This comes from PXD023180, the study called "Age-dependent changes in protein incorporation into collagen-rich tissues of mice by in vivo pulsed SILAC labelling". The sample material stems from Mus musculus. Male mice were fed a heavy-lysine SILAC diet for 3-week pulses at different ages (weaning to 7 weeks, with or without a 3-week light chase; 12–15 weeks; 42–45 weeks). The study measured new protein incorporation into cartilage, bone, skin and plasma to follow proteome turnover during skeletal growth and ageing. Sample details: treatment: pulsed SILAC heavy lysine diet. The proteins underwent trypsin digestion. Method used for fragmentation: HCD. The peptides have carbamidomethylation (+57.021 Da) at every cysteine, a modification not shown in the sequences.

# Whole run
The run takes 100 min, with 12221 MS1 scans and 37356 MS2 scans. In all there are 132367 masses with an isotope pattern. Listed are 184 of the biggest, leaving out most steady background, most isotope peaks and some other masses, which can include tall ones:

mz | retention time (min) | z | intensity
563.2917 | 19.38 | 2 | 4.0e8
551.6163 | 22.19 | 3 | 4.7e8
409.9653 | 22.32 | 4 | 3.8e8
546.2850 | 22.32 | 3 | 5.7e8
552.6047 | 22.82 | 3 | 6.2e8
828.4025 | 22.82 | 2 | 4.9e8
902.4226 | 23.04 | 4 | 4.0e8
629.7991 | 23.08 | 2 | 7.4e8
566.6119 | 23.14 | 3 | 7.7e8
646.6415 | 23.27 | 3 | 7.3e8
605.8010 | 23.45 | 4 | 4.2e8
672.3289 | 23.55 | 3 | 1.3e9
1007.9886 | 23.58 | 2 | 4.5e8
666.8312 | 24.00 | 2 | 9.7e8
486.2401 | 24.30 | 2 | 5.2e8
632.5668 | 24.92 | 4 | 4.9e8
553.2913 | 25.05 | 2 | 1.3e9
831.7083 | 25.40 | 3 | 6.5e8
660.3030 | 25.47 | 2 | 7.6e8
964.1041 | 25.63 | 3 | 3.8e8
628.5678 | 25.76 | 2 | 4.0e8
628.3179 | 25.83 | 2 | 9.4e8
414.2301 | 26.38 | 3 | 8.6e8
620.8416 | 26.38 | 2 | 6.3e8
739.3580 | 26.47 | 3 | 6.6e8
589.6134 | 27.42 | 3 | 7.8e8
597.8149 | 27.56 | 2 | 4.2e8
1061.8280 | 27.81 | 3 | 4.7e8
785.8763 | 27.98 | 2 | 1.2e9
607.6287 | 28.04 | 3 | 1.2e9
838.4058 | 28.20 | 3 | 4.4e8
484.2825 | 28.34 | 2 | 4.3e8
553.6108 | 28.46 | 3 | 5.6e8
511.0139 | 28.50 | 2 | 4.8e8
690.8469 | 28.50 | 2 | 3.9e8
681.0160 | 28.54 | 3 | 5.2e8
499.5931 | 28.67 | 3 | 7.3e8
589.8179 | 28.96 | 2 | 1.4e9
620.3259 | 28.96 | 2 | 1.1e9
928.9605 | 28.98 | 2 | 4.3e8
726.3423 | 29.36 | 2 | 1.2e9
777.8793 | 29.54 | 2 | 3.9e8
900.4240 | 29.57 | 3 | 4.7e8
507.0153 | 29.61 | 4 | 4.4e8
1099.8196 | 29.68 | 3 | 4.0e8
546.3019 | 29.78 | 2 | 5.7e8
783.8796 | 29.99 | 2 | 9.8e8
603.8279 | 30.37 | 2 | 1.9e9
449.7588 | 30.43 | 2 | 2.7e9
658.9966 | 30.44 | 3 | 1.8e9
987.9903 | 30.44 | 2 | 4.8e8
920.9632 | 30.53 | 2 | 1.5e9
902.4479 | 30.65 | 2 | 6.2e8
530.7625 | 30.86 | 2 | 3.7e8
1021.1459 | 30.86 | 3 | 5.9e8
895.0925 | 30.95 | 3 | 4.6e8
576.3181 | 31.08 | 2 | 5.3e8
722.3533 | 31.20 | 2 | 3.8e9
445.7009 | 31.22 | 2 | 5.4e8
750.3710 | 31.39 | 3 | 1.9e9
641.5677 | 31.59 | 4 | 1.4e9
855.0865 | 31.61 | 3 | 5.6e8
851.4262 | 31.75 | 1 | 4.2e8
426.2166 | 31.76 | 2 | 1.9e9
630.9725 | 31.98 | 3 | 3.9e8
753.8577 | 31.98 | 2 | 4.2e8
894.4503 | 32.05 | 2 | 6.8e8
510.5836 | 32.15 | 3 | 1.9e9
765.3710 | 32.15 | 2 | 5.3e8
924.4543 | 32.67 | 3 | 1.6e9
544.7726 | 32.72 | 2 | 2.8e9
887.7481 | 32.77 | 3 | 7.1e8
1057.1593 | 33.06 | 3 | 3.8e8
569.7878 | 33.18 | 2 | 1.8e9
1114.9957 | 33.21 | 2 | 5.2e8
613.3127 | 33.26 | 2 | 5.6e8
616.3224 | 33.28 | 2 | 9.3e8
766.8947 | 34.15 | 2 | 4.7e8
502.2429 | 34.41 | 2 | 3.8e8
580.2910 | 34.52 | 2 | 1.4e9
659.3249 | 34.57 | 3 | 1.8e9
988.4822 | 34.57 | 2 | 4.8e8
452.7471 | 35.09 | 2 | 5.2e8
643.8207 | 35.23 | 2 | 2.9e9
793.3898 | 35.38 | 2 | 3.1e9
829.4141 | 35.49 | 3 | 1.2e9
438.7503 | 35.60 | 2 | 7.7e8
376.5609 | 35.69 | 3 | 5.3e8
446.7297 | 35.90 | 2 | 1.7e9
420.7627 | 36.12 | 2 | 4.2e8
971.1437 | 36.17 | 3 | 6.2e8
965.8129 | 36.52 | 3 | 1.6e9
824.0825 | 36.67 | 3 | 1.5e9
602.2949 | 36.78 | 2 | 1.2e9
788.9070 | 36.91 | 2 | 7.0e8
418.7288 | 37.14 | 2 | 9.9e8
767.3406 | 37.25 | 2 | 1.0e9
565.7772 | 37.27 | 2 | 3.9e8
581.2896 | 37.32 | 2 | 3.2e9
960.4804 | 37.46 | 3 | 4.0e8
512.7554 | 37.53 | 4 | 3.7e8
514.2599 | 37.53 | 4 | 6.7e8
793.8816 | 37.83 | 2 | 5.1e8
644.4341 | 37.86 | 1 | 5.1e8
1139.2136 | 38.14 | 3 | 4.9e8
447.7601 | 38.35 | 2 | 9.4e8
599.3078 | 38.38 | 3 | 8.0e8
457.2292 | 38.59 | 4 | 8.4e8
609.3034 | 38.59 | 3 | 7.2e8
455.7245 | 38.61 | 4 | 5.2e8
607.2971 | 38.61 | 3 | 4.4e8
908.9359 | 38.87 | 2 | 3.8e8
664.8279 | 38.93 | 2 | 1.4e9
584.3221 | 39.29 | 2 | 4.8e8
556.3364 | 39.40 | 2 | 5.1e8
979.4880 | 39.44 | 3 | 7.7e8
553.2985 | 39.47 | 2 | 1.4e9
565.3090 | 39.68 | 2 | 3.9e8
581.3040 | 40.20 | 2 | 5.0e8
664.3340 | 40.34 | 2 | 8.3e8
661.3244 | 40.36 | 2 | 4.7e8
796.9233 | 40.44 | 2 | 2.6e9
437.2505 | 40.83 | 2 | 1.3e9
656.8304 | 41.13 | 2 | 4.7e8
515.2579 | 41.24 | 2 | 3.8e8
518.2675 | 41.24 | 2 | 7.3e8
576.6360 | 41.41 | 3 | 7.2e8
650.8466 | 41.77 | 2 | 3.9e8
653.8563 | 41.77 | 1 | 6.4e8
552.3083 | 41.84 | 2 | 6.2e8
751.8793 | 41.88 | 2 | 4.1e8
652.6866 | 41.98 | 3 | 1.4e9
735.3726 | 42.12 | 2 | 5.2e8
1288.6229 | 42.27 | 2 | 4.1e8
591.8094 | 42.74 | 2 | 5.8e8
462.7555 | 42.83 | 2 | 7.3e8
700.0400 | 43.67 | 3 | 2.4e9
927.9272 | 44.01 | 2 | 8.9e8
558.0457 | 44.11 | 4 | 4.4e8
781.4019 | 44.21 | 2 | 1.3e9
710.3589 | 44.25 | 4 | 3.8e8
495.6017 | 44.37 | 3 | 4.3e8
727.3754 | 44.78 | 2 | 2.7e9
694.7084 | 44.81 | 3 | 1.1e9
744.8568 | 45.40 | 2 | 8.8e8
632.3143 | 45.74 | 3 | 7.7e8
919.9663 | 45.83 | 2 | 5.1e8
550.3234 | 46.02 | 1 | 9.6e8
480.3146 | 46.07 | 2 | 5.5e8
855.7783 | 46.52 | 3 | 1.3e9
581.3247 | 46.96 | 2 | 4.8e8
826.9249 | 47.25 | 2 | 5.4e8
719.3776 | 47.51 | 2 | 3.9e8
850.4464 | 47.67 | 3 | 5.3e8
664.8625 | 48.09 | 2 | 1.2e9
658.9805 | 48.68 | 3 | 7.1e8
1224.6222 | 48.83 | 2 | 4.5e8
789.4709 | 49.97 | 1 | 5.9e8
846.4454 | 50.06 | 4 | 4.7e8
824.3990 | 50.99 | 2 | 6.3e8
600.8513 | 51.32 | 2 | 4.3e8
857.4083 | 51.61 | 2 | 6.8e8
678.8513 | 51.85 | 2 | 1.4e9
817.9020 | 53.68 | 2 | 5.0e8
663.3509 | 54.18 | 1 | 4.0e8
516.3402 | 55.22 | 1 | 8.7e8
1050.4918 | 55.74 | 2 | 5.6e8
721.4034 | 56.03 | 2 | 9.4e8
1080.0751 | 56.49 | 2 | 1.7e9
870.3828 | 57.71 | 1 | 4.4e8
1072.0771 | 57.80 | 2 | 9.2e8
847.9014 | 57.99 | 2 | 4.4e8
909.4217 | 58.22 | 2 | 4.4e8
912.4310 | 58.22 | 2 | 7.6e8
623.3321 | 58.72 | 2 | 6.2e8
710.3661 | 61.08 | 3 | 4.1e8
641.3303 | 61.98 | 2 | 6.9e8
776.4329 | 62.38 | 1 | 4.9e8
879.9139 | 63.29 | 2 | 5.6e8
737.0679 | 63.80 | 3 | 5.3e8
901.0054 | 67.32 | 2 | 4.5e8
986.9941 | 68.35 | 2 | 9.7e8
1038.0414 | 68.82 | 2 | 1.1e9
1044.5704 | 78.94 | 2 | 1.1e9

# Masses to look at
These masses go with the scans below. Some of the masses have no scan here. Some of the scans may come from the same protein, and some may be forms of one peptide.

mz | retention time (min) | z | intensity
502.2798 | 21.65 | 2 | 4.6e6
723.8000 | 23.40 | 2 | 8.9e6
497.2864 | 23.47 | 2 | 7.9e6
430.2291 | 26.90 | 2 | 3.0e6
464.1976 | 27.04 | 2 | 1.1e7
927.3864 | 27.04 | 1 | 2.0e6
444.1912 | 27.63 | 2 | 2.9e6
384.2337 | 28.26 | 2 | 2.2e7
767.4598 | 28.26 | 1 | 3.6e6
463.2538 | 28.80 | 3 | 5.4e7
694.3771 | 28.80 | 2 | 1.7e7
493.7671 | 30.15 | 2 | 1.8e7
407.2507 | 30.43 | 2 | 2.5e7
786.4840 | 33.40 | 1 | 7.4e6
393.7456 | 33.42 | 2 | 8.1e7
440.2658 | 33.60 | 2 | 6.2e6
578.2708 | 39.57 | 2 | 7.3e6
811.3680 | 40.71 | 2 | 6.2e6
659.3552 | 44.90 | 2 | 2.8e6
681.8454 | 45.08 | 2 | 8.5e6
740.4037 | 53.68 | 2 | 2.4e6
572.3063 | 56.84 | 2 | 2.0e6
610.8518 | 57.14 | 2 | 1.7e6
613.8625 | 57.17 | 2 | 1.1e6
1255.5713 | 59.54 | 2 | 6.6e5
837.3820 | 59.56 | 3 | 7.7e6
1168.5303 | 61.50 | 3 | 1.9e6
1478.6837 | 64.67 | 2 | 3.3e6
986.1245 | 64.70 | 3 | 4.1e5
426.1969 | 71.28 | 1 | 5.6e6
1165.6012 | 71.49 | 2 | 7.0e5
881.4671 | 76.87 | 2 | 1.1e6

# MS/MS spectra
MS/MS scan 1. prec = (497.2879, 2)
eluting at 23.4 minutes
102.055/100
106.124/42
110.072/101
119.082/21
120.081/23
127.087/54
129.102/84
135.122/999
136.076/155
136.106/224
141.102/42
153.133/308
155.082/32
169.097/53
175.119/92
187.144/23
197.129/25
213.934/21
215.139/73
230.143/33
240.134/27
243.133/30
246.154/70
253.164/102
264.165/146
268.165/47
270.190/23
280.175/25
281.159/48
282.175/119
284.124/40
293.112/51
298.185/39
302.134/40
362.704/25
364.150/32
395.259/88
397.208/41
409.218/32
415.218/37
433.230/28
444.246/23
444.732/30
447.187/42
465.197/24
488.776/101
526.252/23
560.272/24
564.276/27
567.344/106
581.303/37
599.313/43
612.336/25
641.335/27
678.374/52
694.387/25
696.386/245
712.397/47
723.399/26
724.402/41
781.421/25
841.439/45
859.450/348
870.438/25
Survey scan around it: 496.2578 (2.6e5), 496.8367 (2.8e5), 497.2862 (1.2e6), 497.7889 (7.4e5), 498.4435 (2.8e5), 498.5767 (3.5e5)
Peptide: K(+6)YEATLEK(+6)
Estimated confidence: very strong, 99%
Alternative assignments: none close
Protein: Albumin (Alb, P07724)
Peak labels: 153.133 (y1), 282.175 (y2), 395.259 (y3), 567.344 (y5), 696.386 (y6), 859.450 (y7), 298.185 (b2), 599.313 (b5), 712.397 (b6), 841.439 (b7), 135.122 (y1-H2O), 136.106 (y1-NH3), 264.165 (y2-H2O), 678.374 (y6-H2O), 280.175 (b2-H2O), 281.159 (b2-NH3), 409.218 (b3-H2O), 581.303 (b5-H2O), 694.387 (b6-H2O), 270.190 (a2), 488.776 (prec-NH3++), 187.144 (int(TL-CO)), 197.129 (int(TL-H2O)), 215.139 (int(TL)), 243.133 (int(LE)), 284.124 (int(EAT-H2O)), 293.112 (int(YE)), 302.134 (int(EAT)), 364.150 (int(YEA)), 415.218 (int(EATL)), 465.197 (int(YEAT)), 102.055 (immonium E), 136.076 (immonium Y)

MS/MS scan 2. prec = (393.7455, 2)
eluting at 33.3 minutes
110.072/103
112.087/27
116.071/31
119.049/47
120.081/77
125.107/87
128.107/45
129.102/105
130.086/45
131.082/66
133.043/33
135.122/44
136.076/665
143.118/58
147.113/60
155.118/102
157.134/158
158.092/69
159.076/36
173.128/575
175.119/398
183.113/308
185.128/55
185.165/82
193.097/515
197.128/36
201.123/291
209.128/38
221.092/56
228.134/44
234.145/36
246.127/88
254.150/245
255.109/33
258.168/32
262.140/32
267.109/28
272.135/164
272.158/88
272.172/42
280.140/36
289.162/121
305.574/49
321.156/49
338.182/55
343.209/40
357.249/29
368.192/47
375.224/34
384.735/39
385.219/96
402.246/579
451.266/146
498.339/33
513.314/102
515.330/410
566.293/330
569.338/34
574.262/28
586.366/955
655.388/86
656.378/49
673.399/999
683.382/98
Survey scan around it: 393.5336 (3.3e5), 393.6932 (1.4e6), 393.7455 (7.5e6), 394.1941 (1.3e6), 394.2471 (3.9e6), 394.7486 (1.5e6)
Peptide: LSAILNR
Estimated confidence: very strong, 99%
Alternative assignments: none close
Protein: Albumin (Alb, P07724)
Peak labels: 175.119 (y1), 289.162 (y2), 402.246 (y3), 515.330 (y4), 258.168 (y4++), 586.366 (y5), 673.399 (y6), 201.123 (b2), 272.158 (b3), 158.092 (y1-NH3), 272.135 (y2-NH3), 385.219 (y3-NH3), 569.338 (y5-NH3), 655.388 (y6-H2O), 656.378 (y6-NH3), 183.113 (b2-H2O), 254.150 (b3-H2O), 173.128 (a2), 384.735 (prec-H2O++), 131.082 (int(SA-CO)), 157.134 (int(AI-CO)), 159.076 (int(SA)), 185.128 (int(AI)), 228.134 (int(LN)), 112.087 (immonium R-NH3)

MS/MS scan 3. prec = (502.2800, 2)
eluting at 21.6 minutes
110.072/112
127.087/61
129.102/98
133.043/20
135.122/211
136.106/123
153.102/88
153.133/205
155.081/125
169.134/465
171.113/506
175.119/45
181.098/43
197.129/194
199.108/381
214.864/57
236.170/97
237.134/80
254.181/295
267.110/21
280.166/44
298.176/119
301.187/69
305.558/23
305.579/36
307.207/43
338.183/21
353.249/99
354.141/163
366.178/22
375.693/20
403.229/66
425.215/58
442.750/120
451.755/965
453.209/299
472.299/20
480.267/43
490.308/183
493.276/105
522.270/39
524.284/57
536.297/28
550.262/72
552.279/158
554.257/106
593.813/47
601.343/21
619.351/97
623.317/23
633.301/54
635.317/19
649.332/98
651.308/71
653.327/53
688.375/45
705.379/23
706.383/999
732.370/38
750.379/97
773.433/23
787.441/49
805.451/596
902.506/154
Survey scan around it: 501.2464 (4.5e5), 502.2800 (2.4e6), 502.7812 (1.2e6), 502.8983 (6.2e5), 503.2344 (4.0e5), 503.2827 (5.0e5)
Peptide: TPVSEHVTK(+6)
Estimated confidence: very strong, 99%
Alternative assignments: none close
Protein: Albumin (Alb, P07724)
Peak labels: 153.133 (y1), 254.181 (y2), 353.249 (y3), 490.308 (y4), 619.351 (y5), 706.383 (y6), 805.451 (y7), 403.229 (y7++), 902.506 (y8), 451.755 (y8++), 199.108 (b2), 298.176 (b3), 651.308 (b6), 750.379 (b7), 375.693 (b7++), 135.122 (y1-H2O), 136.106 (y1-NH3), 236.170 (y2-H2O), 472.299 (y4-H2O), 601.343 (y5-H2O), 688.375 (y6-H2O), 787.441 (y7-H2O), 442.750 (y8-H2O++), 181.098 (b2-H2O), 280.166 (b3-H2O), 633.301 (b6-H2O), 732.370 (b7-H2O), 171.113 (a2), 623.317 (a6), 493.276 (prec-H2O++), 169.134 (int(PV-CO)), 197.129 (int(PV)), 237.134 (int(HV)), 267.110 (int(EH)), 338.183 (int(HVT)), 354.141 (int(SEH)), 366.178 (int(EHV)), 453.209 (int(VSEH)), 550.262 (int(PVSEH)), 649.332 (int(PVSEHV)), 110.072 (immonium H)

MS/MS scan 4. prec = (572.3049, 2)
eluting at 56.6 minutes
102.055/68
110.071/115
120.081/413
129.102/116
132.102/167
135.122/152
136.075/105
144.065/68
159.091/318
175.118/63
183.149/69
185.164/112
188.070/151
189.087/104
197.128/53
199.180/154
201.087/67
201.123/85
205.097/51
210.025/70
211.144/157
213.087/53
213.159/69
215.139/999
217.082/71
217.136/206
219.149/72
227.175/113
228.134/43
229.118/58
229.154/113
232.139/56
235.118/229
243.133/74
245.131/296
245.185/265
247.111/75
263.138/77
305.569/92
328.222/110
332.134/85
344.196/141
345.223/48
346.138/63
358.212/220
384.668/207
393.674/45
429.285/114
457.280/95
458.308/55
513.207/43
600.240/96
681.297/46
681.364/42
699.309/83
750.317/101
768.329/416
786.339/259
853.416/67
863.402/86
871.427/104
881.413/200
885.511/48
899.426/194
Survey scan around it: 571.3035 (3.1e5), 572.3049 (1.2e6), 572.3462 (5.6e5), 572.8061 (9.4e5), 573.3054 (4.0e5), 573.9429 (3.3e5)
Peptide: HPDYSVSLLL
Estimated confidence: very strong, 99%
Alternative assignments: none close
Protein: Albumin (Alb, P07724)
Peak labels: 132.102 (y1), 245.185 (y2), 235.118 (b2), 513.207 (b4), 600.240 (b5), 699.309 (b6), 786.339 (b7), 393.674 (b7++), 899.426 (b8), 227.175 (y2-H2O), 332.134 (b3-H2O), 681.297 (b6-H2O), 768.329 (b7-H2O), 384.668 (b7-H2O++), 881.413 (b8-H2O), 871.427 (a8), 110.071 (immonium H), 136.075 (immonium Y)

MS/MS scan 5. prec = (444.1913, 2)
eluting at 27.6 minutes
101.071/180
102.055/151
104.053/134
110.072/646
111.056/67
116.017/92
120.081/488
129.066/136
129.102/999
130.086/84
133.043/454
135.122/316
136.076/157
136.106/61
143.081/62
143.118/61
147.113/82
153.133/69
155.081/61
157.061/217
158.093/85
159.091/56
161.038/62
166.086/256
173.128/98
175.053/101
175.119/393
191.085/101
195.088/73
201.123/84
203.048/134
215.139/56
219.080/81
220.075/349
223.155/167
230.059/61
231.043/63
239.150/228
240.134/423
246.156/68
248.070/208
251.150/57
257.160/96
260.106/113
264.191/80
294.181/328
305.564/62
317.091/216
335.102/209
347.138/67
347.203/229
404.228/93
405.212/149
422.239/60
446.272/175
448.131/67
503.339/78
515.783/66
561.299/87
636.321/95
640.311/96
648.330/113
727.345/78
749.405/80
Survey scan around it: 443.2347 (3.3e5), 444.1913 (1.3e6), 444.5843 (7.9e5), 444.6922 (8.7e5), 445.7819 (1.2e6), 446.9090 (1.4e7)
Peptide: CSSMQKF
Estimated confidence: very strong, 99%
Alternative assignments: none close
Protein: Albumin (Alb, P07724)
Peak labels: 166.086 (y1), 294.181 (y2), 422.239 (y3), 640.311 (y5), 727.345 (y6), 248.070 (b2), 335.102 (b3), 404.228 (y3-H2O), 405.212 (y3-NH3), 230.059 (b2-H2O), 317.091 (b3-H2O), 448.131 (b4-H2O), 133.043 (a1), 220.075 (a2), 347.138 (int(SMQ)), 101.071 (immonium Q), 104.053 (immonium M), 120.081 (immonium F)

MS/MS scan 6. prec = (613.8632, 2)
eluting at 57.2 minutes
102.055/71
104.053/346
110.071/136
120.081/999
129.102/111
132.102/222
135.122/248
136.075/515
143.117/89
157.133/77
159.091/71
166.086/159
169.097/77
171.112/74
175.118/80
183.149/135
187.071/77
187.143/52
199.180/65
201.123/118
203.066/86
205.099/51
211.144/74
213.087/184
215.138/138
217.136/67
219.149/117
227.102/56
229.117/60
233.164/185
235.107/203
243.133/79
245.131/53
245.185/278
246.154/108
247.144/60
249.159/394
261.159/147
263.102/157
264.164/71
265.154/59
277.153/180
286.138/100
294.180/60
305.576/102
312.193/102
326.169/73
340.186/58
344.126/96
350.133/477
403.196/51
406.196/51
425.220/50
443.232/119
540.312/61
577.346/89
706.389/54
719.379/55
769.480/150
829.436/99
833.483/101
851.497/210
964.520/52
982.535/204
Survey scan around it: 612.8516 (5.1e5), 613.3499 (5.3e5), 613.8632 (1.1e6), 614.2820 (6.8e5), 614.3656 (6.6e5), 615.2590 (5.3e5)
Peptide: YLEK(+6)PITMLL
Estimated confidence: very strong, 99%
Alternative assignments: none close
Protein: Dihydrolipoyllysine-residue acetyltransferase component of pyruvate dehydrogenase complex, mitochondrial (Dlat, Q8BMF4)
Peak labels: 132.102 (y1), 245.185 (y2), 277.153 (b2), 406.196 (b3), 540.312 (b4), 851.497 (b7), 982.535 (b8), 833.483 (b7-H2O), 964.520 (b8-H2O), 249.159 (a2), 294.180 (int(PIT-H2O)), 312.193 (int(PIT)), 443.232 (int(PITM)), 102.055 (immonium E), 104.053 (immonium M), 136.075 (immonium Y)

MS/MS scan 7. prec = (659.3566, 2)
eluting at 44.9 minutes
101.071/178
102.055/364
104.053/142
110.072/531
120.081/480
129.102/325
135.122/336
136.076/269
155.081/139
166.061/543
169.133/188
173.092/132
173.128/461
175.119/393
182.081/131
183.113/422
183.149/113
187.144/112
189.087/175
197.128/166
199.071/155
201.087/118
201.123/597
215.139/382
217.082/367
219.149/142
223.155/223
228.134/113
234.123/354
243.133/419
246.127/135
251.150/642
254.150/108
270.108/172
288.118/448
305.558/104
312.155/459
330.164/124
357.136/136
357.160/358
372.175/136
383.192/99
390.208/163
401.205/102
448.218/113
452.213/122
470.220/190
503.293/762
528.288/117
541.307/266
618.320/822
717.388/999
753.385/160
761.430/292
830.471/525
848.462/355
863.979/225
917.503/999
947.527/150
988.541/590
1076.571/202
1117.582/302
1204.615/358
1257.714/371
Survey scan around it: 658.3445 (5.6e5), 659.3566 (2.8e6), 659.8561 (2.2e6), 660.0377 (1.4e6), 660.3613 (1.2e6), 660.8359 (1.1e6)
Peptide: ISEASLVDLNTR
Estimated confidence: very strong, 99%
Alternative assignments: none close
Protein: Mitochondrial amidoxime reducing component 2 (Mtarc2, Q922Q1)
Peak labels: 175.119 (y1), 390.208 (y3), 503.293 (y4), 618.320 (y5), 717.388 (y6), 830.471 (y7), 917.503 (y8), 988.541 (y9), 1117.582 (y10), 1204.615 (y11), 201.123 (b2), 330.164 (b3), 401.205 (b4), 183.113 (b2-H2O), 312.155 (b3-H2O), 383.192 (b4-H2O), 470.220 (b5-H2O), 173.128 (a2), 173.092 (int(EA-CO)), 189.087 (int(SE-CO)), 199.071 (int(SE-H2O)), 201.087 (int(EA)), 217.082 (int(SE)), 228.134 (int(LN)), 270.108 (int(SEA-H2O)), 288.118 (int(SEA)), 102.055 (immonium E)

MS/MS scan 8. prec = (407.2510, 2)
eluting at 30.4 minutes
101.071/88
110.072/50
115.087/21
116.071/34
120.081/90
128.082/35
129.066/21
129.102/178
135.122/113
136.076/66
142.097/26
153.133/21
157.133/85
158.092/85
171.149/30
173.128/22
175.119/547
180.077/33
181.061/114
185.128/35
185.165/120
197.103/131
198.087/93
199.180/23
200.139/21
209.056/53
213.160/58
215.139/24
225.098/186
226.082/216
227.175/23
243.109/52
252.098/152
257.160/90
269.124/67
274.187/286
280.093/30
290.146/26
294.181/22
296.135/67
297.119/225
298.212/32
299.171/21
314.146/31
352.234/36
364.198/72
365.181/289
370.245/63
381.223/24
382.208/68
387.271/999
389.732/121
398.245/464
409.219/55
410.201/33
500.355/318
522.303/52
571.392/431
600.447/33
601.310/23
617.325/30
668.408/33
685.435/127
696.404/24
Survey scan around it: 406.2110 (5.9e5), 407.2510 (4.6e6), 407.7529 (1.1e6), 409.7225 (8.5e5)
Peptide: QNAILVR
Estimated confidence: weak, 60%
Alternative assignments: QNALIVR - very weak, 20%; QNALLVR - very weak, 20%
The I/L forms fit the peaks equally well.
Protein: Albumin (Alb, P07724)
Peak labels for the first candidate: 175.119 (y1), 274.187 (y2), 387.271 (y3), 500.355 (y4), 571.392 (y5), 685.435 (y6), 243.109 (b2), 314.146 (b3), 158.092 (y1-NH3), 257.160 (y2-NH3), 370.245 (y3-NH3), 668.408 (y6-NH3), 225.098 (b2-H2O), 226.082 (b2-NH3), 296.135 (b3-H2O), 297.119 (b3-NH3), 409.219 (b4-H2O), 410.201 (b4-NH3), 522.303 (b5-H2O), 101.071 (a1), 398.245 (prec-H2O++), 157.133 (int(AI-CO)), 185.128 (int(AI)), 185.165 (int(LV-CO)), 199.180 (int(IL-CO)), 213.160 (int(LV)), 227.175 (int(IL)), 298.212 (int(AIL)), 299.171 (int(NAI))

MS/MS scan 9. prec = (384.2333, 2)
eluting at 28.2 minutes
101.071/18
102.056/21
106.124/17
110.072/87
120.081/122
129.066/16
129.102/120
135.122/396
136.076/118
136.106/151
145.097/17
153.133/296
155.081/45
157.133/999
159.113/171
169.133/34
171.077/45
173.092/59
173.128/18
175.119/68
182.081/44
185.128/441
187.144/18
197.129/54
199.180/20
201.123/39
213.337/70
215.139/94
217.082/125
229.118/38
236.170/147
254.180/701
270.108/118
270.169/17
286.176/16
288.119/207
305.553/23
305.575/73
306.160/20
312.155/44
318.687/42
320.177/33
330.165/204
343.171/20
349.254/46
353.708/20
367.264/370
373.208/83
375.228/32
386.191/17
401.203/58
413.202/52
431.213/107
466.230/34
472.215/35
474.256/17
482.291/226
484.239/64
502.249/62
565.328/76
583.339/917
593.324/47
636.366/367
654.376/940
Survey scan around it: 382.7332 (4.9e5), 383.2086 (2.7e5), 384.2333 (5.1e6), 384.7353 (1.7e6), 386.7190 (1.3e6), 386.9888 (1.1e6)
Peptide: LATDLTK(+6)
Estimated confidence: very strong, 99%
Alternative assignments: none close
Protein: Albumin (Alb, P07724)
Peak labels: 153.133 (y1), 254.180 (y2), 367.264 (y3), 482.291 (y4), 583.339 (y5), 654.376 (y6), 185.128 (b2), 286.176 (b3), 401.203 (b4), 135.122 (y1-H2O), 136.106 (y1-NH3), 236.170 (y2-H2O), 349.254 (y3-H2O), 565.328 (y5-H2O), 636.366 (y6-H2O), 318.687 (y6-H2O++), 157.133 (a2), 373.208 (a4), 375.228 (prec-H2O++), 145.097 (int(AT-CO)), 155.081 (int(AT-H2O)), 173.092 (int(AT)), 187.144 (int(LT-CO)), 197.129 (int(LT-H2O)), 201.123 (int(DL-CO)), 215.139 (int(LT)), 217.082 (int(TD)), 229.118 (int(DL)), 270.108 (int(ATD-H2O)), 288.119 (int(ATD)), 312.155 (int(TDL-H2O)), 330.165 (int(TDL)), 431.213 (int(TDLT))

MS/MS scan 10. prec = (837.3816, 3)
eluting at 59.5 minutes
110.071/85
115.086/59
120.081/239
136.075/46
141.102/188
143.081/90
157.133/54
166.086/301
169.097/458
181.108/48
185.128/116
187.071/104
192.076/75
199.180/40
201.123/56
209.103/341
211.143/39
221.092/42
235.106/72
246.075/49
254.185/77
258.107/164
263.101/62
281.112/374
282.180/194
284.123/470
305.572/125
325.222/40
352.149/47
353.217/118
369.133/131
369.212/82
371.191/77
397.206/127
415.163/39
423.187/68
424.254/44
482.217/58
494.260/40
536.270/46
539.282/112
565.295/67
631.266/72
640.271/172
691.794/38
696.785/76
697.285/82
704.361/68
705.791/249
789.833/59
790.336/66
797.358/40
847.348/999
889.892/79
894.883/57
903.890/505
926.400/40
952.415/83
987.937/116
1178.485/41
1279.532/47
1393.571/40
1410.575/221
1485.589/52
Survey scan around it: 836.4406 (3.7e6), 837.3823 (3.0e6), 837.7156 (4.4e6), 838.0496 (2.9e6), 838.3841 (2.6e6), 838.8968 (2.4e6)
Peptide: AHCLSEVEHDTMPADLPAIAADF
Estimated confidence: very strong, 99%
Alternative assignments: none close
Protein: Albumin (Alb, P07724)
Peak labels: 166.086 (y1), 281.112 (y2), 352.149 (y3), 423.187 (y4), 536.270 (y5), 704.361 (y7), 209.103 (b2), 369.133 (b3), 482.217 (b4), 797.358 (b7), 926.400 (b8), 1178.485 (b10), 1279.532 (b11), 640.271 (b11++), 1410.575 (b12), 705.791 (b12++), 789.833 (b14++), 847.348 (b15++), 903.890 (b16++), 952.415 (b17++), 987.937 (b18++), 263.101 (y2-H2O), 631.266 (b11-H2O++), 696.785 (b12-H2O++), 894.883 (b16-H2O++), 181.108 (a2), 115.086 (int(AA-CO)), 141.102 (int(PA-CO)), 143.081 (int(AA)), 157.133 (int(AI-CO)), 169.097 (int(PA)), 185.128 (int(AI)), 187.071 (int(AD)), 201.123 (int(LS)), 211.143 (int(LP)), 258.107 (int(AAD)), 282.180 (int(LPA)), 284.123 (int(PAD)), 353.217 (int(PAIA)), 371.191 (int(IAAD)), 397.206 (int(PADL)), 415.163 (int(MPAD)), 424.254 (int(PAIAA)), 494.260 (int(PADLP)), 539.282 (int(PAIAAD)), 565.295 (int(PADLPA)), 110.071 (immonium H), 120.081 (immonium F), 697.285 (b12-H2O++ isotope), 790.336 (b14++ isotope)

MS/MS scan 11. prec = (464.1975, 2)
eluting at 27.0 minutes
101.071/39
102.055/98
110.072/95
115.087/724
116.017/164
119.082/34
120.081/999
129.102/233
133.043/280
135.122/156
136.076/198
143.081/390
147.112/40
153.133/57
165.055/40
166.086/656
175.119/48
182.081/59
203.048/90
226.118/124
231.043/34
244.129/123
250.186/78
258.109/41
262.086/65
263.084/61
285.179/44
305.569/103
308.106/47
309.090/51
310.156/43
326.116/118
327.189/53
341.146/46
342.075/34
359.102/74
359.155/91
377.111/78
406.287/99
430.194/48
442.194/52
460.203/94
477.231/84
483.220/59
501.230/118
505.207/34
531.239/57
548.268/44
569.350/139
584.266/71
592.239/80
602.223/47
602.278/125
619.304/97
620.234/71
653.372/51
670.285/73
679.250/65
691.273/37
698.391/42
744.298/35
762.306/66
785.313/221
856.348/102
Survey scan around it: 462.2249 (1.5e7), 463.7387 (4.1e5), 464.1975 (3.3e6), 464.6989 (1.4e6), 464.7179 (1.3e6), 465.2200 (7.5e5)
Peptide: AADKDTCF
Estimated confidence: very strong, 99%
Alternative assignments: none close
Protein: Albumin (Alb, P07724)
Peak labels: 166.086 (y1), 326.116 (y2), 670.285 (y5), 785.313 (y6), 856.348 (y7), 143.081 (b2), 258.109 (b3), 501.230 (b5), 602.278 (b6), 762.306 (b7), 308.106 (y2-H2O), 483.220 (b5-H2O), 584.266 (b6-H2O), 744.298 (b7-H2O), 115.087 (a2), 244.129 (int(DK)), 262.086 (int(TC)), 359.102 (int(DTC-H2O)), 359.155 (int(DKD)), 377.111 (int(DTC)), 430.194 (int(ADKD)), 460.203 (int(DKDT)), 505.207 (int(KDTC)), 120.081 (immonium F), 133.043 (immonium C(cam))

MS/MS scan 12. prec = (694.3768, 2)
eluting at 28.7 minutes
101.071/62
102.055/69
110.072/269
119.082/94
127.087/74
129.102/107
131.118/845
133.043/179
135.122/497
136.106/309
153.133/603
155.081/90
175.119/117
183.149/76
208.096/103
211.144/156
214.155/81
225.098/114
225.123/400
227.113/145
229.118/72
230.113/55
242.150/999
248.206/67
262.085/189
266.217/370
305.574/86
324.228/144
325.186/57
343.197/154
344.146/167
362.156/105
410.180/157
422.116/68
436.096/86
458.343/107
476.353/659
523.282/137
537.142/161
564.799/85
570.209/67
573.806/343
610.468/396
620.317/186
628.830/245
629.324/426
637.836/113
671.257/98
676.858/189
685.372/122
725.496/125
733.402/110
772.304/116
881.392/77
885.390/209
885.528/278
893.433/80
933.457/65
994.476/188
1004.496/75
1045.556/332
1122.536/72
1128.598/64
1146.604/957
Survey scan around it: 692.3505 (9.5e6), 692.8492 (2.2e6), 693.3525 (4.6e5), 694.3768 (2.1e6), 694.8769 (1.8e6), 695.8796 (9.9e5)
Peptide: LQTCCDK(+6)PLLK(+6)
Estimated confidence: very strong, 99%
Alternative assignments: none close
Protein: Albumin (Alb, P07724)
Peak labels: 153.133 (y1), 266.217 (y2), 476.353 (y4), 610.468 (y5), 725.496 (y6), 885.528 (y7), 1045.556 (y8), 523.282 (y8++), 1146.604 (y9), 573.806 (y9++), 637.836 (y10++), 242.150 (b2), 343.197 (b3), 1122.536 (b9), 135.122 (y1-H2O), 136.106 (y1-NH3), 248.206 (y2-H2O), 458.343 (y4-H2O), 1128.598 (y9-H2O), 564.799 (y9-H2O++), 628.830 (y10-H2O++), 629.324 (y10-NH3++), 225.123 (b2-NH3), 325.186 (b3-H2O), 214.155 (a2), 685.372 (prec-H2O++), 183.149 (int(PL-CO)), 211.144 (int(PL)), 230.113 (int(QT)), 262.085 (int(TC)), 324.228 (int(PLL)), 410.180 (int(CDK(+6))), 422.116 (int(TCC)), 436.096 (int(CCD)), 537.142 (int(TCCD)), 570.209 (int(CCDK(+6))), 101.071 (immonium Q), 133.043 (immonium C(cam))

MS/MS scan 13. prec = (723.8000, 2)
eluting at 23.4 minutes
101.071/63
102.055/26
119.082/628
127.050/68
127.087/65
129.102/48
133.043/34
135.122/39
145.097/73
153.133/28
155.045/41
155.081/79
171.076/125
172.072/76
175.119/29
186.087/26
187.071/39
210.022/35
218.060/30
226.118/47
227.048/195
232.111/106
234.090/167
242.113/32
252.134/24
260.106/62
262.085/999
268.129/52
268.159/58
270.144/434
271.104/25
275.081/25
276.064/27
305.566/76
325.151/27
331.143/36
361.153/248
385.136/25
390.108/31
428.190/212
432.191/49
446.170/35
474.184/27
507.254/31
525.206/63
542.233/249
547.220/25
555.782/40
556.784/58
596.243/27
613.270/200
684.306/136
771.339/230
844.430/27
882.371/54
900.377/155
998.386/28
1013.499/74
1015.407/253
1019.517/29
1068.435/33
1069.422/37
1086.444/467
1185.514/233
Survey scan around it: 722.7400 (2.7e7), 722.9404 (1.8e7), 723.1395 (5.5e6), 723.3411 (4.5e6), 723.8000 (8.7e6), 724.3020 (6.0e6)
Peptide: TCVADESAANCDK(+6)
Estimated confidence: very strong, 99%
Alternative assignments: none close
Protein: Albumin (Alb, P07724)
Peak labels: 153.133 (y1), 268.159 (y2), 428.190 (y3), 542.233 (y4), 613.270 (y5), 684.306 (y6), 771.339 (y7), 900.377 (y8), 1015.407 (y9), 1086.444 (y10), 1185.514 (y11), 262.085 (b2), 361.153 (b3), 432.191 (b4), 547.220 (b5), 135.122 (y1-H2O), 525.206 (y4-NH3), 596.243 (y5-NH3), 882.371 (y8-H2O), 998.386 (y9-NH3), 1068.435 (y10-H2O), 1069.422 (y10-NH3), 234.090 (a2), 186.087 (int(AN)), 187.071 (int(AD)), 232.111 (int(CV-CO)), 260.106 (int(CV)), 275.081 (int(NC)), 276.064 (int(CD)), 331.143 (int(CVA)), 390.108 (int(NCD)), 446.170 (int(CVAD)), 102.055 (immonium E), 133.043 (immonium C(cam))

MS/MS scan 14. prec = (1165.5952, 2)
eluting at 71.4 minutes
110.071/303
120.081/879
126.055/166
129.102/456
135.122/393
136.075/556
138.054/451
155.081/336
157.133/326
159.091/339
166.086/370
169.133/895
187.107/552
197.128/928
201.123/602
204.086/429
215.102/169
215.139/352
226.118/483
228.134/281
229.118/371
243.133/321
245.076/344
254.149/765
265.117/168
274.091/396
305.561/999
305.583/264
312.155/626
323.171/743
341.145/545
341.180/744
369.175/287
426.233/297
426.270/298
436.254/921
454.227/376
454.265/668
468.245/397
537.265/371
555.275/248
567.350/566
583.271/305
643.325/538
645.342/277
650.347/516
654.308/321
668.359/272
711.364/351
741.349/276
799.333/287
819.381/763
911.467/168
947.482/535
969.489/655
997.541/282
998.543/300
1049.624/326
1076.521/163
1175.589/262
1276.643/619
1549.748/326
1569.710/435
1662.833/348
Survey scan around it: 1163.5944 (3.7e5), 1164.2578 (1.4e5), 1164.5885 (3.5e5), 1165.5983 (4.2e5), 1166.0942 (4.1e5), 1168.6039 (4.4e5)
Peptide: DVPVGSIICITVEKPQDIEAF
Estimated confidence: very strong, 99%
Alternative assignments: none close
Protein: Dihydrolipoyllysine-residue acetyltransferase component of pyruvate dehydrogenase complex, mitochondrial (Dlat, Q8BMF4)
Peak labels: 166.086 (y1), 819.381 (y7), 947.482 (y8), 1076.521 (y9), 1175.589 (y10), 1276.643 (y11), 1549.748 (y13), 1662.833 (y14), 215.102 (b2), 312.155 (b3), 468.245 (b5), 555.275 (b6), 668.359 (b7), 537.265 (b6-H2O), 650.347 (b7-H2O), 187.107 (a2), 254.149 (int(PVG)), 341.145 (int(PQD)), 341.180 (int(PVGS)), 454.227 (int(PQDI)), 454.265 (int(VEKP)), 567.350 (int(PVGSII)), 583.271 (int(PQDIE)), 654.308 (int(PQDIEA)), 120.081 (immonium F)

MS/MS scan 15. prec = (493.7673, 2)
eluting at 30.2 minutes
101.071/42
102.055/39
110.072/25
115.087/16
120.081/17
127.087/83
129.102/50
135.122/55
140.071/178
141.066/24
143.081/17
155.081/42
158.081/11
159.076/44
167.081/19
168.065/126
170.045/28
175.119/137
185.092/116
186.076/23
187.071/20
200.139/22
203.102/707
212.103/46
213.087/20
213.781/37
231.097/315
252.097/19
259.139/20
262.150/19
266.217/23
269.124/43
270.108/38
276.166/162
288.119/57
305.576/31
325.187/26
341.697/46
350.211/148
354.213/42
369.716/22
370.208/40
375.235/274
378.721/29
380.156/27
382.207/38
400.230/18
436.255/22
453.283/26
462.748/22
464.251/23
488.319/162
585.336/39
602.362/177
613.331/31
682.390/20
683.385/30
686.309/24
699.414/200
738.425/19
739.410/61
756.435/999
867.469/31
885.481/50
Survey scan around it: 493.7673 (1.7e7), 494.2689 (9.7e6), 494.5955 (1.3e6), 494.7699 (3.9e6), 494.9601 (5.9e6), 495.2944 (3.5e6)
Peptide: TEGPNLVTR
Estimated confidence: very strong, 99%
Alternative assignments: none close
Protein: Albumin (Alb, P07724)
Peak labels: 175.119 (y1), 276.166 (y2), 375.235 (y3), 488.319 (y4), 602.362 (y5), 699.414 (y6), 350.211 (y6++), 756.435 (y7), 378.721 (y7++), 885.481 (y8), 231.097 (b2), 288.119 (b3), 259.139 (y2-NH3), 585.336 (y5-NH3), 682.390 (y6-NH3), 341.697 (y6-NH3++), 738.425 (y7-H2O), 739.410 (y7-NH3), 369.716 (y7-H2O++), 370.208 (y7-NH3++), 867.469 (y8-H2O), 213.087 (b2-H2O), 270.108 (b3-H2O), 203.102 (a2), 127.087 (int(GP-CO)), 155.081 (int(GP)), 159.076 (int(EG-CO)), 187.071 (int(EG)), 212.103 (int(PN)), 269.124 (int(GPN)), 325.187 (int(PNL)), 382.207 (int(GPNL)), 102.055 (immonium E)

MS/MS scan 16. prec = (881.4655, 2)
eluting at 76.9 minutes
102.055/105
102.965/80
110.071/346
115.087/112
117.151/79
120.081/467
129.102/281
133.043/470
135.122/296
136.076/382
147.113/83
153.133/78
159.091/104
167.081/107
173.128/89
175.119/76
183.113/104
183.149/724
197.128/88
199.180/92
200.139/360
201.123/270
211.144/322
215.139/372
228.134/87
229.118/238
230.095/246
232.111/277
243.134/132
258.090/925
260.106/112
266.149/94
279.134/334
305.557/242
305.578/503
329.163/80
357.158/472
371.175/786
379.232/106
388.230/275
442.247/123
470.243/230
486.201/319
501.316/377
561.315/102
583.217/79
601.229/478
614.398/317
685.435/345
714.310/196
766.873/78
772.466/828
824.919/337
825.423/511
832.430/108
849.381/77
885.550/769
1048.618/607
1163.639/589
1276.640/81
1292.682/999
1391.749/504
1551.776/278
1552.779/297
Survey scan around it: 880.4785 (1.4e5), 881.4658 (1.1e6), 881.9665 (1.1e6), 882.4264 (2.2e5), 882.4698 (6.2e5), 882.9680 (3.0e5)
Peptide: LPCVEDYLSAILNRV
Estimated confidence: very strong, 99%
Alternative assignments: none close
Protein: Albumin (Alb, P07724)
Peak labels: 388.230 (y3), 501.316 (y4), 614.398 (y5), 685.435 (y6), 772.466 (y7), 885.550 (y8), 1048.618 (y9), 1163.639 (y10), 1292.682 (y11), 1391.749 (y12), 1551.776 (y13), 824.919 (y14++), 211.144 (b2), 371.175 (b3), 470.243 (b4), 714.310 (b6), 183.149 (a2), 442.247 (a4), 173.128 (int(LS-CO)), 183.113 (int(LS-H2O)), 200.139 (int(LN-CO)), 201.123 (int(LS)), 228.134 (int(LN)), 229.118 (int(VE)), 230.095 (int(PC-CO)), 232.111 (int(CV-CO)), 258.090 (int(PC)), 260.106 (int(CV)), 357.158 (int(PCV)), 486.201 (int(PCVE)), 601.229 (int(PCVED)), 102.055 (immonium E), 133.043 (immonium C(cam)), 136.076 (immonium Y), 825.423 (y14++ isotope), 1552.779 (y13 isotope)

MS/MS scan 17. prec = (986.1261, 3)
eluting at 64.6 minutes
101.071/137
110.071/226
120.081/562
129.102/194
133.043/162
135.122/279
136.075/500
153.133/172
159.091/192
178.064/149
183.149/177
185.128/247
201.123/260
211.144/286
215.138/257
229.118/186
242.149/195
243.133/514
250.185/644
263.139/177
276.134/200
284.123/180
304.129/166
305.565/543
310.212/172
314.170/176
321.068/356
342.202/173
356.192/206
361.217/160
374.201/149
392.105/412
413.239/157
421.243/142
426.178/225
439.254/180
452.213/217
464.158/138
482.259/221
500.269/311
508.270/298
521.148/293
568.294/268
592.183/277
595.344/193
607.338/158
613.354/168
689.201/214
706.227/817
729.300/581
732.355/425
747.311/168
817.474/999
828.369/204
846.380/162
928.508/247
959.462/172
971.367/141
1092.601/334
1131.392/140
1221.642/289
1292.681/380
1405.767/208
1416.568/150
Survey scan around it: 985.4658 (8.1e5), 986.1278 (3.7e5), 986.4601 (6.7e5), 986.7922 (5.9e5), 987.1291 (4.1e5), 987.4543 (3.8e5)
Peptide: CCAEANPPACYGTVLAEFQPLVEEPK(+6)
Estimated confidence: very strong, 99%
Alternative assignments: none close
Protein: Albumin (Alb, P07724)
Peak labels: 153.133 (y1), 250.185 (y2), 508.270 (y4), 607.338 (y5), 817.474 (y7), 1092.601 (y9), 1221.642 (y10), 1292.681 (y11), 1405.767 (y12), 321.068 (b2), 392.105 (b3), 521.148 (b4), 592.183 (b5), 706.227 (b6), 971.367 (b9), 1131.392 (b10), 135.122 (y1-H2O), 361.217 (y3-H2O), 928.508 (y8-NH3), 689.201 (b6-NH3), 133.043 (a1), 183.149 (int(PL-CO)), 185.128 (int(LA)), 201.123 (int(TV)), 211.144 (int(PL)), 229.118 (int(VE)), 276.134 (int(FQ)), 310.212 (int(PLV)), 314.170 (int(LAE)), 342.202 (int(LVE)), 413.239 (int(VLAE)), 426.178 (int(PPAC)), 439.254 (int(PLVE)), 568.294 (int(PLVEE)), 101.071 (immonium Q), 120.081 (immonium F), 136.075 (immonium Y)

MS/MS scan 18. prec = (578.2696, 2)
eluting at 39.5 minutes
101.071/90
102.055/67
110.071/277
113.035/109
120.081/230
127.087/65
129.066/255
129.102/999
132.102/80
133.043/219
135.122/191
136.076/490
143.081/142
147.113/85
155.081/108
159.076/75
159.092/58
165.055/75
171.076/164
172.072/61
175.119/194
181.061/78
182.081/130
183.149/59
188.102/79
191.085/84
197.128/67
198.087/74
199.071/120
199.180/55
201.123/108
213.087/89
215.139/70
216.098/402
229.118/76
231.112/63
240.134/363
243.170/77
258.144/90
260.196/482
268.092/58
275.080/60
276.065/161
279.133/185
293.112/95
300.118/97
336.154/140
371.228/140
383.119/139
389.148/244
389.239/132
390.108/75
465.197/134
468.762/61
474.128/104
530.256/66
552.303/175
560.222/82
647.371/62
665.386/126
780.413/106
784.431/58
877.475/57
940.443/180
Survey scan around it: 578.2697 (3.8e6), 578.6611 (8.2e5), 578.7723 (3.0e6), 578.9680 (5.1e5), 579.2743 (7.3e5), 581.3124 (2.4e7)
Peptide: TNCDLYEKL
Estimated confidence: very strong, 99%
Alternative assignments: none close
Protein: Albumin (Alb, P07724)
Peak labels: 132.102 (y1), 260.196 (y2), 389.239 (y3), 552.303 (y4), 665.386 (y5), 780.413 (y6), 940.443 (y7), 216.098 (b2), 243.170 (y2-NH3), 371.228 (y3-H2O), 647.371 (y5-H2O), 198.087 (b2-H2O), 199.071 (b2-NH3), 474.128 (b4-NH3), 188.102 (a2), 389.148 (int(CDL)), 390.108 (int(NCD)), 102.055 (immonium E), 133.043 (immonium C(cam)), 136.076 (immonium Y)

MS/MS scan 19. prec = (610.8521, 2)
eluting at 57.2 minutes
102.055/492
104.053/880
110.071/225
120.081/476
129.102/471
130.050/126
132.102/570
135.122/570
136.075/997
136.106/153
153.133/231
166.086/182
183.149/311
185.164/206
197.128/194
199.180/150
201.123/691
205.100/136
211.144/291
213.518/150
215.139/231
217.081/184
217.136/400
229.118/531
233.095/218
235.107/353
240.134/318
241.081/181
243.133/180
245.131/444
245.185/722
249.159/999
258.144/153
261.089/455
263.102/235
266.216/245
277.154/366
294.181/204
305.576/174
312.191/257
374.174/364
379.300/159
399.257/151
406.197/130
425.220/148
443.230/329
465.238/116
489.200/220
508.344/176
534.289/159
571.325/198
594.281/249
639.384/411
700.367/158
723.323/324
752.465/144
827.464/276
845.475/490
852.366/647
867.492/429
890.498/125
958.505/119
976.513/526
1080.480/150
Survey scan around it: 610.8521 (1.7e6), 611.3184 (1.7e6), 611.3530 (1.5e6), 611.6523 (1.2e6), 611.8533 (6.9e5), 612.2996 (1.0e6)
Compared with scan 6, the neutral mass is about 6.02 Da lighter. Shared peaks include scan 6's b2, b3, y1 and y2. Shifted by that mass: that scan's b4 to 534.289, b7 to 845.475, b8 to 976.513.
Peptide: YLEKPITMLL
Estimated confidence: very strong, 99%
Alternative assignments: none close
Protein: Dihydrolipoyllysine-residue acetyltransferase component of pyruvate dehydrogenase complex, mitochondrial (Dlat, Q8BMF4)
Peak labels: 132.102 (y1), 245.185 (y2), 277.154 (b2), 406.197 (b3), 534.289 (b4), 845.475 (b7), 976.513 (b8), 827.464 (b7-H2O), 958.505 (b8-H2O), 249.159 (a2), 294.181 (int(PIT-H2O)), 312.191 (int(PIT)), 443.230 (int(PITM)), 102.055 (immonium E), 104.053 (immonium M), 136.075 (immonium Y)

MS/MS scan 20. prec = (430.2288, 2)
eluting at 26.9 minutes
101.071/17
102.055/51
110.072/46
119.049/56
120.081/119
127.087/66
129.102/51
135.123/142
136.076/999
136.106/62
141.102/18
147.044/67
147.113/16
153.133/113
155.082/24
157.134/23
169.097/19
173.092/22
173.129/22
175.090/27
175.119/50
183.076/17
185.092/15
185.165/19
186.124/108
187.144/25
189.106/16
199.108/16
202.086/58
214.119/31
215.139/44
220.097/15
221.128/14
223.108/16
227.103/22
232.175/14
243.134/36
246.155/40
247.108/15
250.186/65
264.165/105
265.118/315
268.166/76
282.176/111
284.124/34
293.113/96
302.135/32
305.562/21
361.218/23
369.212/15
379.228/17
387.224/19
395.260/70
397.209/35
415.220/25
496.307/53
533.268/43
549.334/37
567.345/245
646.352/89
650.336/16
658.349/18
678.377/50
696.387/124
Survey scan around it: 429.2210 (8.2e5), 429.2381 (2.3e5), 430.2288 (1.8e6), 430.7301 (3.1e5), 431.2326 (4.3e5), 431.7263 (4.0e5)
Against scan 1, the neutral mass is about 134.12 Da lighter. Recurring here: scan 1's y1, y2, y3, y5 and y6.
Peptide: YEATLEK(+6)
Estimated confidence: very strong, 99%
Alternative assignments: none close
Protein: Albumin (Alb, P07724)
Peak labels: 153.133 (y1), 282.176 (y2), 395.260 (y3), 496.307 (y4), 567.345 (y5), 696.387 (y6), 293.113 (b2), 135.123 (y1-H2O), 136.106 (y1-NH3), 264.165 (y2-H2O), 549.334 (y5-H2O), 678.377 (y6-H2O), 265.118 (a2), 155.082 (int(AT-H2O)), 173.092 (int(AT)), 187.144 (int(TL-CO)), 215.139 (int(TL)), 243.134 (int(LE)), 284.124 (int(EAT-H2O)), 302.135 (int(EAT)), 415.220 (int(EATL)), 102.055 (immonium E), 136.076 (immonium Y)

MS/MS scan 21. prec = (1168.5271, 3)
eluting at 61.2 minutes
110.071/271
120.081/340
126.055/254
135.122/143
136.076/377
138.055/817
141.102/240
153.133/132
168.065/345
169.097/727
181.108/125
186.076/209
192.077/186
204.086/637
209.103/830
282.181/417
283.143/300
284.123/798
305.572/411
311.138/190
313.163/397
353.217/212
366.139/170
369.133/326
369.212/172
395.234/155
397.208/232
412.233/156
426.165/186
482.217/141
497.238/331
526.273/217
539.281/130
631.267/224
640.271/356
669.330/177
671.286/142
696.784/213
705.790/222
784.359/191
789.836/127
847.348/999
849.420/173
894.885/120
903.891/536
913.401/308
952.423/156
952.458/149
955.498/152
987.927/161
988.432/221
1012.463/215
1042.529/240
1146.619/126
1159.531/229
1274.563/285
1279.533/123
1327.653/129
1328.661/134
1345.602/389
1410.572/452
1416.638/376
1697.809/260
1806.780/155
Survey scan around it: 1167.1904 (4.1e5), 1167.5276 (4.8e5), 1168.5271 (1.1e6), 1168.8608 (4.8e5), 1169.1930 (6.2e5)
Relative to scan 10, this peptide measures about 993.44 Da heavier. Recurring here: that scan's b11++, b12, b12++, b14++, b15++, b16++, b17++ and b18++. Shifted by that mass: scan 10's y1 to 1159.531 (y9 here), y2 to 1274.563 (y10 here), y3 to 1345.602 (y11 here), y4 to 1416.638 (y12 here), y7 to 1697.809 (y15 here).
Peptide: AHCLSEVEHDTMPADLPAIAADFVEDQEVCK(+6)
Estimated confidence: strong, 90%
Alternative assignments: none close
Protein: Albumin (Alb, P07724)
Peak labels: 153.133 (y1), 313.163 (y2), 412.233 (y3), 669.330 (y5), 784.359 (y6), 913.401 (y7), 1012.463 (y8), 1159.531 (y9), 1274.563 (y10), 1345.602 (y11), 1416.638 (y12), 1697.809 (y15), 209.103 (b2), 369.133 (b3), 482.217 (b4), 1279.533 (b11), 640.271 (b11++), 1410.572 (b12), 705.790 (b12++), 789.836 (b14++), 847.348 (b15++), 1806.780 (b16), 903.891 (b16++), 952.423 (b17++), 987.927 (b18++), 135.122 (y1-H2O), 631.267 (b11-H2O++), 696.784 (b12-H2O++), 894.885 (b16-H2O++), 181.108 (a2), 141.102 (int(PA-CO)), 169.097 (int(PA)), 282.181 (int(LPA)), 284.123 (int(PAD)), 353.217 (int(PAIA)), 397.208 (int(PADL)), 539.281 (int(PAIAAD)), 110.071 (immonium H), 120.081 (immonium F), 988.432 (b18++ isotope)

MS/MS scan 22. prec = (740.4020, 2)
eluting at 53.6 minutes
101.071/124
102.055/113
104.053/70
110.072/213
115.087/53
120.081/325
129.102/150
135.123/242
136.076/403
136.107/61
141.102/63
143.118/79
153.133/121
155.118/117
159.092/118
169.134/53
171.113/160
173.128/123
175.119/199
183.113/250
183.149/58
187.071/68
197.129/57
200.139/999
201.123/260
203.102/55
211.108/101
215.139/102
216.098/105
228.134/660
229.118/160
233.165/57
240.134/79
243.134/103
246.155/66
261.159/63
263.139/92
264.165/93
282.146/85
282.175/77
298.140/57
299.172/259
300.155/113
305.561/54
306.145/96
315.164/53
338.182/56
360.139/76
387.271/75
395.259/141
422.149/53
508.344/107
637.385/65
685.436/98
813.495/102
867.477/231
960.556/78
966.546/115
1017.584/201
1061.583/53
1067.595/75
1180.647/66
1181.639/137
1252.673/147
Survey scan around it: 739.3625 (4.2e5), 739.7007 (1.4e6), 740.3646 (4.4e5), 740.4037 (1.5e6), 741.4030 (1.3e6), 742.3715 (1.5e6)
Peptide: LGEYGFQNAILVR
Estimated confidence: very strong, 99%
Alternative assignments: none close
Protein: Albumin (Alb, P07724)
Peak labels: 175.119 (y1), 387.271 (y3), 685.436 (y6), 813.495 (y7), 960.556 (y8), 1017.584 (y9), 1180.647 (y10), 171.113 (b2), 300.155 (b3), 282.146 (b3-H2O), 143.118 (a2), 299.172 (int(NAI)), 101.071 (immonium Q), 102.055 (immonium E), 120.081 (immonium F), 136.076 (immonium Y)

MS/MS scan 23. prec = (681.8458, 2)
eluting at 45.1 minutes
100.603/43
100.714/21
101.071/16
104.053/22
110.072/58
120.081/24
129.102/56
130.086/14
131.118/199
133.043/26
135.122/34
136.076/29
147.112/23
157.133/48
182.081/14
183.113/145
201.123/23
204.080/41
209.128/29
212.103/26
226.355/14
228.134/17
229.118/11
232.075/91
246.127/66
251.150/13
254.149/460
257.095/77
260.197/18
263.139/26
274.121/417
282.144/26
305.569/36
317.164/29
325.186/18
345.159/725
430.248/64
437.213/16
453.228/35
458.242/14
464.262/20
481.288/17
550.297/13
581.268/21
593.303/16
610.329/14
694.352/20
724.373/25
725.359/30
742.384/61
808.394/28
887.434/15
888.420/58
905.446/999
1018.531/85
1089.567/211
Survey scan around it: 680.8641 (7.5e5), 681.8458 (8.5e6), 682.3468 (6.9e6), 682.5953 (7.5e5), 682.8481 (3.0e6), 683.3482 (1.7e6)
Peptide: LCAIPNLRENY
Estimated confidence: very strong, 99%
Alternative assignments: none close
Protein: Albumin (Alb, P07724)
Peak labels: 182.081 (y1), 581.268 (y4), 694.352 (y5), 808.394 (y6), 905.446 (y7), 453.228 (y7++), 1018.531 (y8), 1089.567 (y9), 274.121 (b2), 345.159 (b3), 458.242 (b4), 887.434 (y7-H2O), 888.420 (y7-NH3), 246.127 (a2), 317.164 (a3), 430.248 (a4), 204.080 (int(CA-CO)), 212.103 (int(PN)), 228.134 (int(NL)), 232.075 (int(CA)), 325.186 (int(IPN)), 481.288 (int(PNLR)), 610.329 (int(PNLRE)), 724.373 (int(PNLREN)), 133.043 (immonium C(cam)), 136.076 (immonium Y)

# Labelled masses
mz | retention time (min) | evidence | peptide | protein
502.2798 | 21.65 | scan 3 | TPVSEHVTK(+6) | Alb
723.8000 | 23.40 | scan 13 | TCVADESAANCDK(+6) | Alb
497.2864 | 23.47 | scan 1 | K(+6)YEATLEK(+6) | Alb
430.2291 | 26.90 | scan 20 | YEATLEK(+6) | Alb
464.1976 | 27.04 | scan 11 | AADKDTCF | Alb
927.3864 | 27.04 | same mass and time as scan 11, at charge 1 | AADKDTCF | Alb
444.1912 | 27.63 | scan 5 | CSSMQKF | Alb
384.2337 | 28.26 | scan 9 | LATDLTK(+6) | Alb
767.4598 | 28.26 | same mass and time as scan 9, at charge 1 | LATDLTK(+6) | Alb
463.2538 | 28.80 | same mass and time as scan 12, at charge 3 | LQTCCDK(+6)PLLK(+6) | Alb
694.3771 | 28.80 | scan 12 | LQTCCDK(+6)PLLK(+6) | Alb
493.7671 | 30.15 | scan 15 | TEGPNLVTR | Alb
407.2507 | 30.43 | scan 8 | QNAILVR (I or L uncertain) | Alb
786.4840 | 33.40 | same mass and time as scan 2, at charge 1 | LSAILNR | Alb
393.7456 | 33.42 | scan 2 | LSAILNR | Alb
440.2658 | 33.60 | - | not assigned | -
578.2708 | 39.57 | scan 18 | TNCDLYEKL | Alb
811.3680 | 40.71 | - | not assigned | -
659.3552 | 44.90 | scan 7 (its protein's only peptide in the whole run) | ISEASLVDLNTR | Mtarc2 (rests on one peptide)
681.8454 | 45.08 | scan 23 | LCAIPNLRENY | Alb
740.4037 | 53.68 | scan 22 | LGEYGFQNAILVR | Alb
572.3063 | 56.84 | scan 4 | HPDYSVSLLL | Alb
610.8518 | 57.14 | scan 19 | YLEKPITMLL | Dlat
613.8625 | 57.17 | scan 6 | YLEK(+6)PITMLL | Dlat
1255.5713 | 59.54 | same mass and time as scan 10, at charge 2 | AHCLSEVEHDTMPADLPAIAADF | Alb
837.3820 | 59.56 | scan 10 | AHCLSEVEHDTMPADLPAIAADF | Alb
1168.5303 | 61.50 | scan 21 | AHCLSEVEHDTMPADLPAIAADFVEDQEVCK(+6) | Alb
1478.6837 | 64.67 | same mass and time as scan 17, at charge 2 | CCAEANPPACYGTVLAEFQPLVEEPK(+6) | Alb
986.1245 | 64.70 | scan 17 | CCAEANPPACYGTVLAEFQPLVEEPK(+6) | Alb
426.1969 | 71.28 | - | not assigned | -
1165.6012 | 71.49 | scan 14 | DVPVGSIICITVEKPQDIEAF | Dlat
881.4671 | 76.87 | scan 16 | LPCVEDYLSAILNRV | Alb

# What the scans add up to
- Scans 1, 2, 3, 4, 5, 8, 9, 10, 11, 12, 13, 15, 16, 17, 18, 20, 21, 22 and 23: 19 peptides of Albumin (Alb, P07724). These scans cover residues 76-88, 98-108, 224-230, 258-264, 299-309, 311-341, 362-371, 376-409, 414-434, 470-484, 491-499, 585-592 and 594-602 of its 608 residues.
- Scans 6, 14 and 19: 2 peptides of Dihydrolipoyllysine-residue acetyltransferase component of pyruvate dehydrogenase complex, mitochondrial (Dlat, Q8BMF4). These scans cover residues 155-175 and 633-642 of its 642 residues.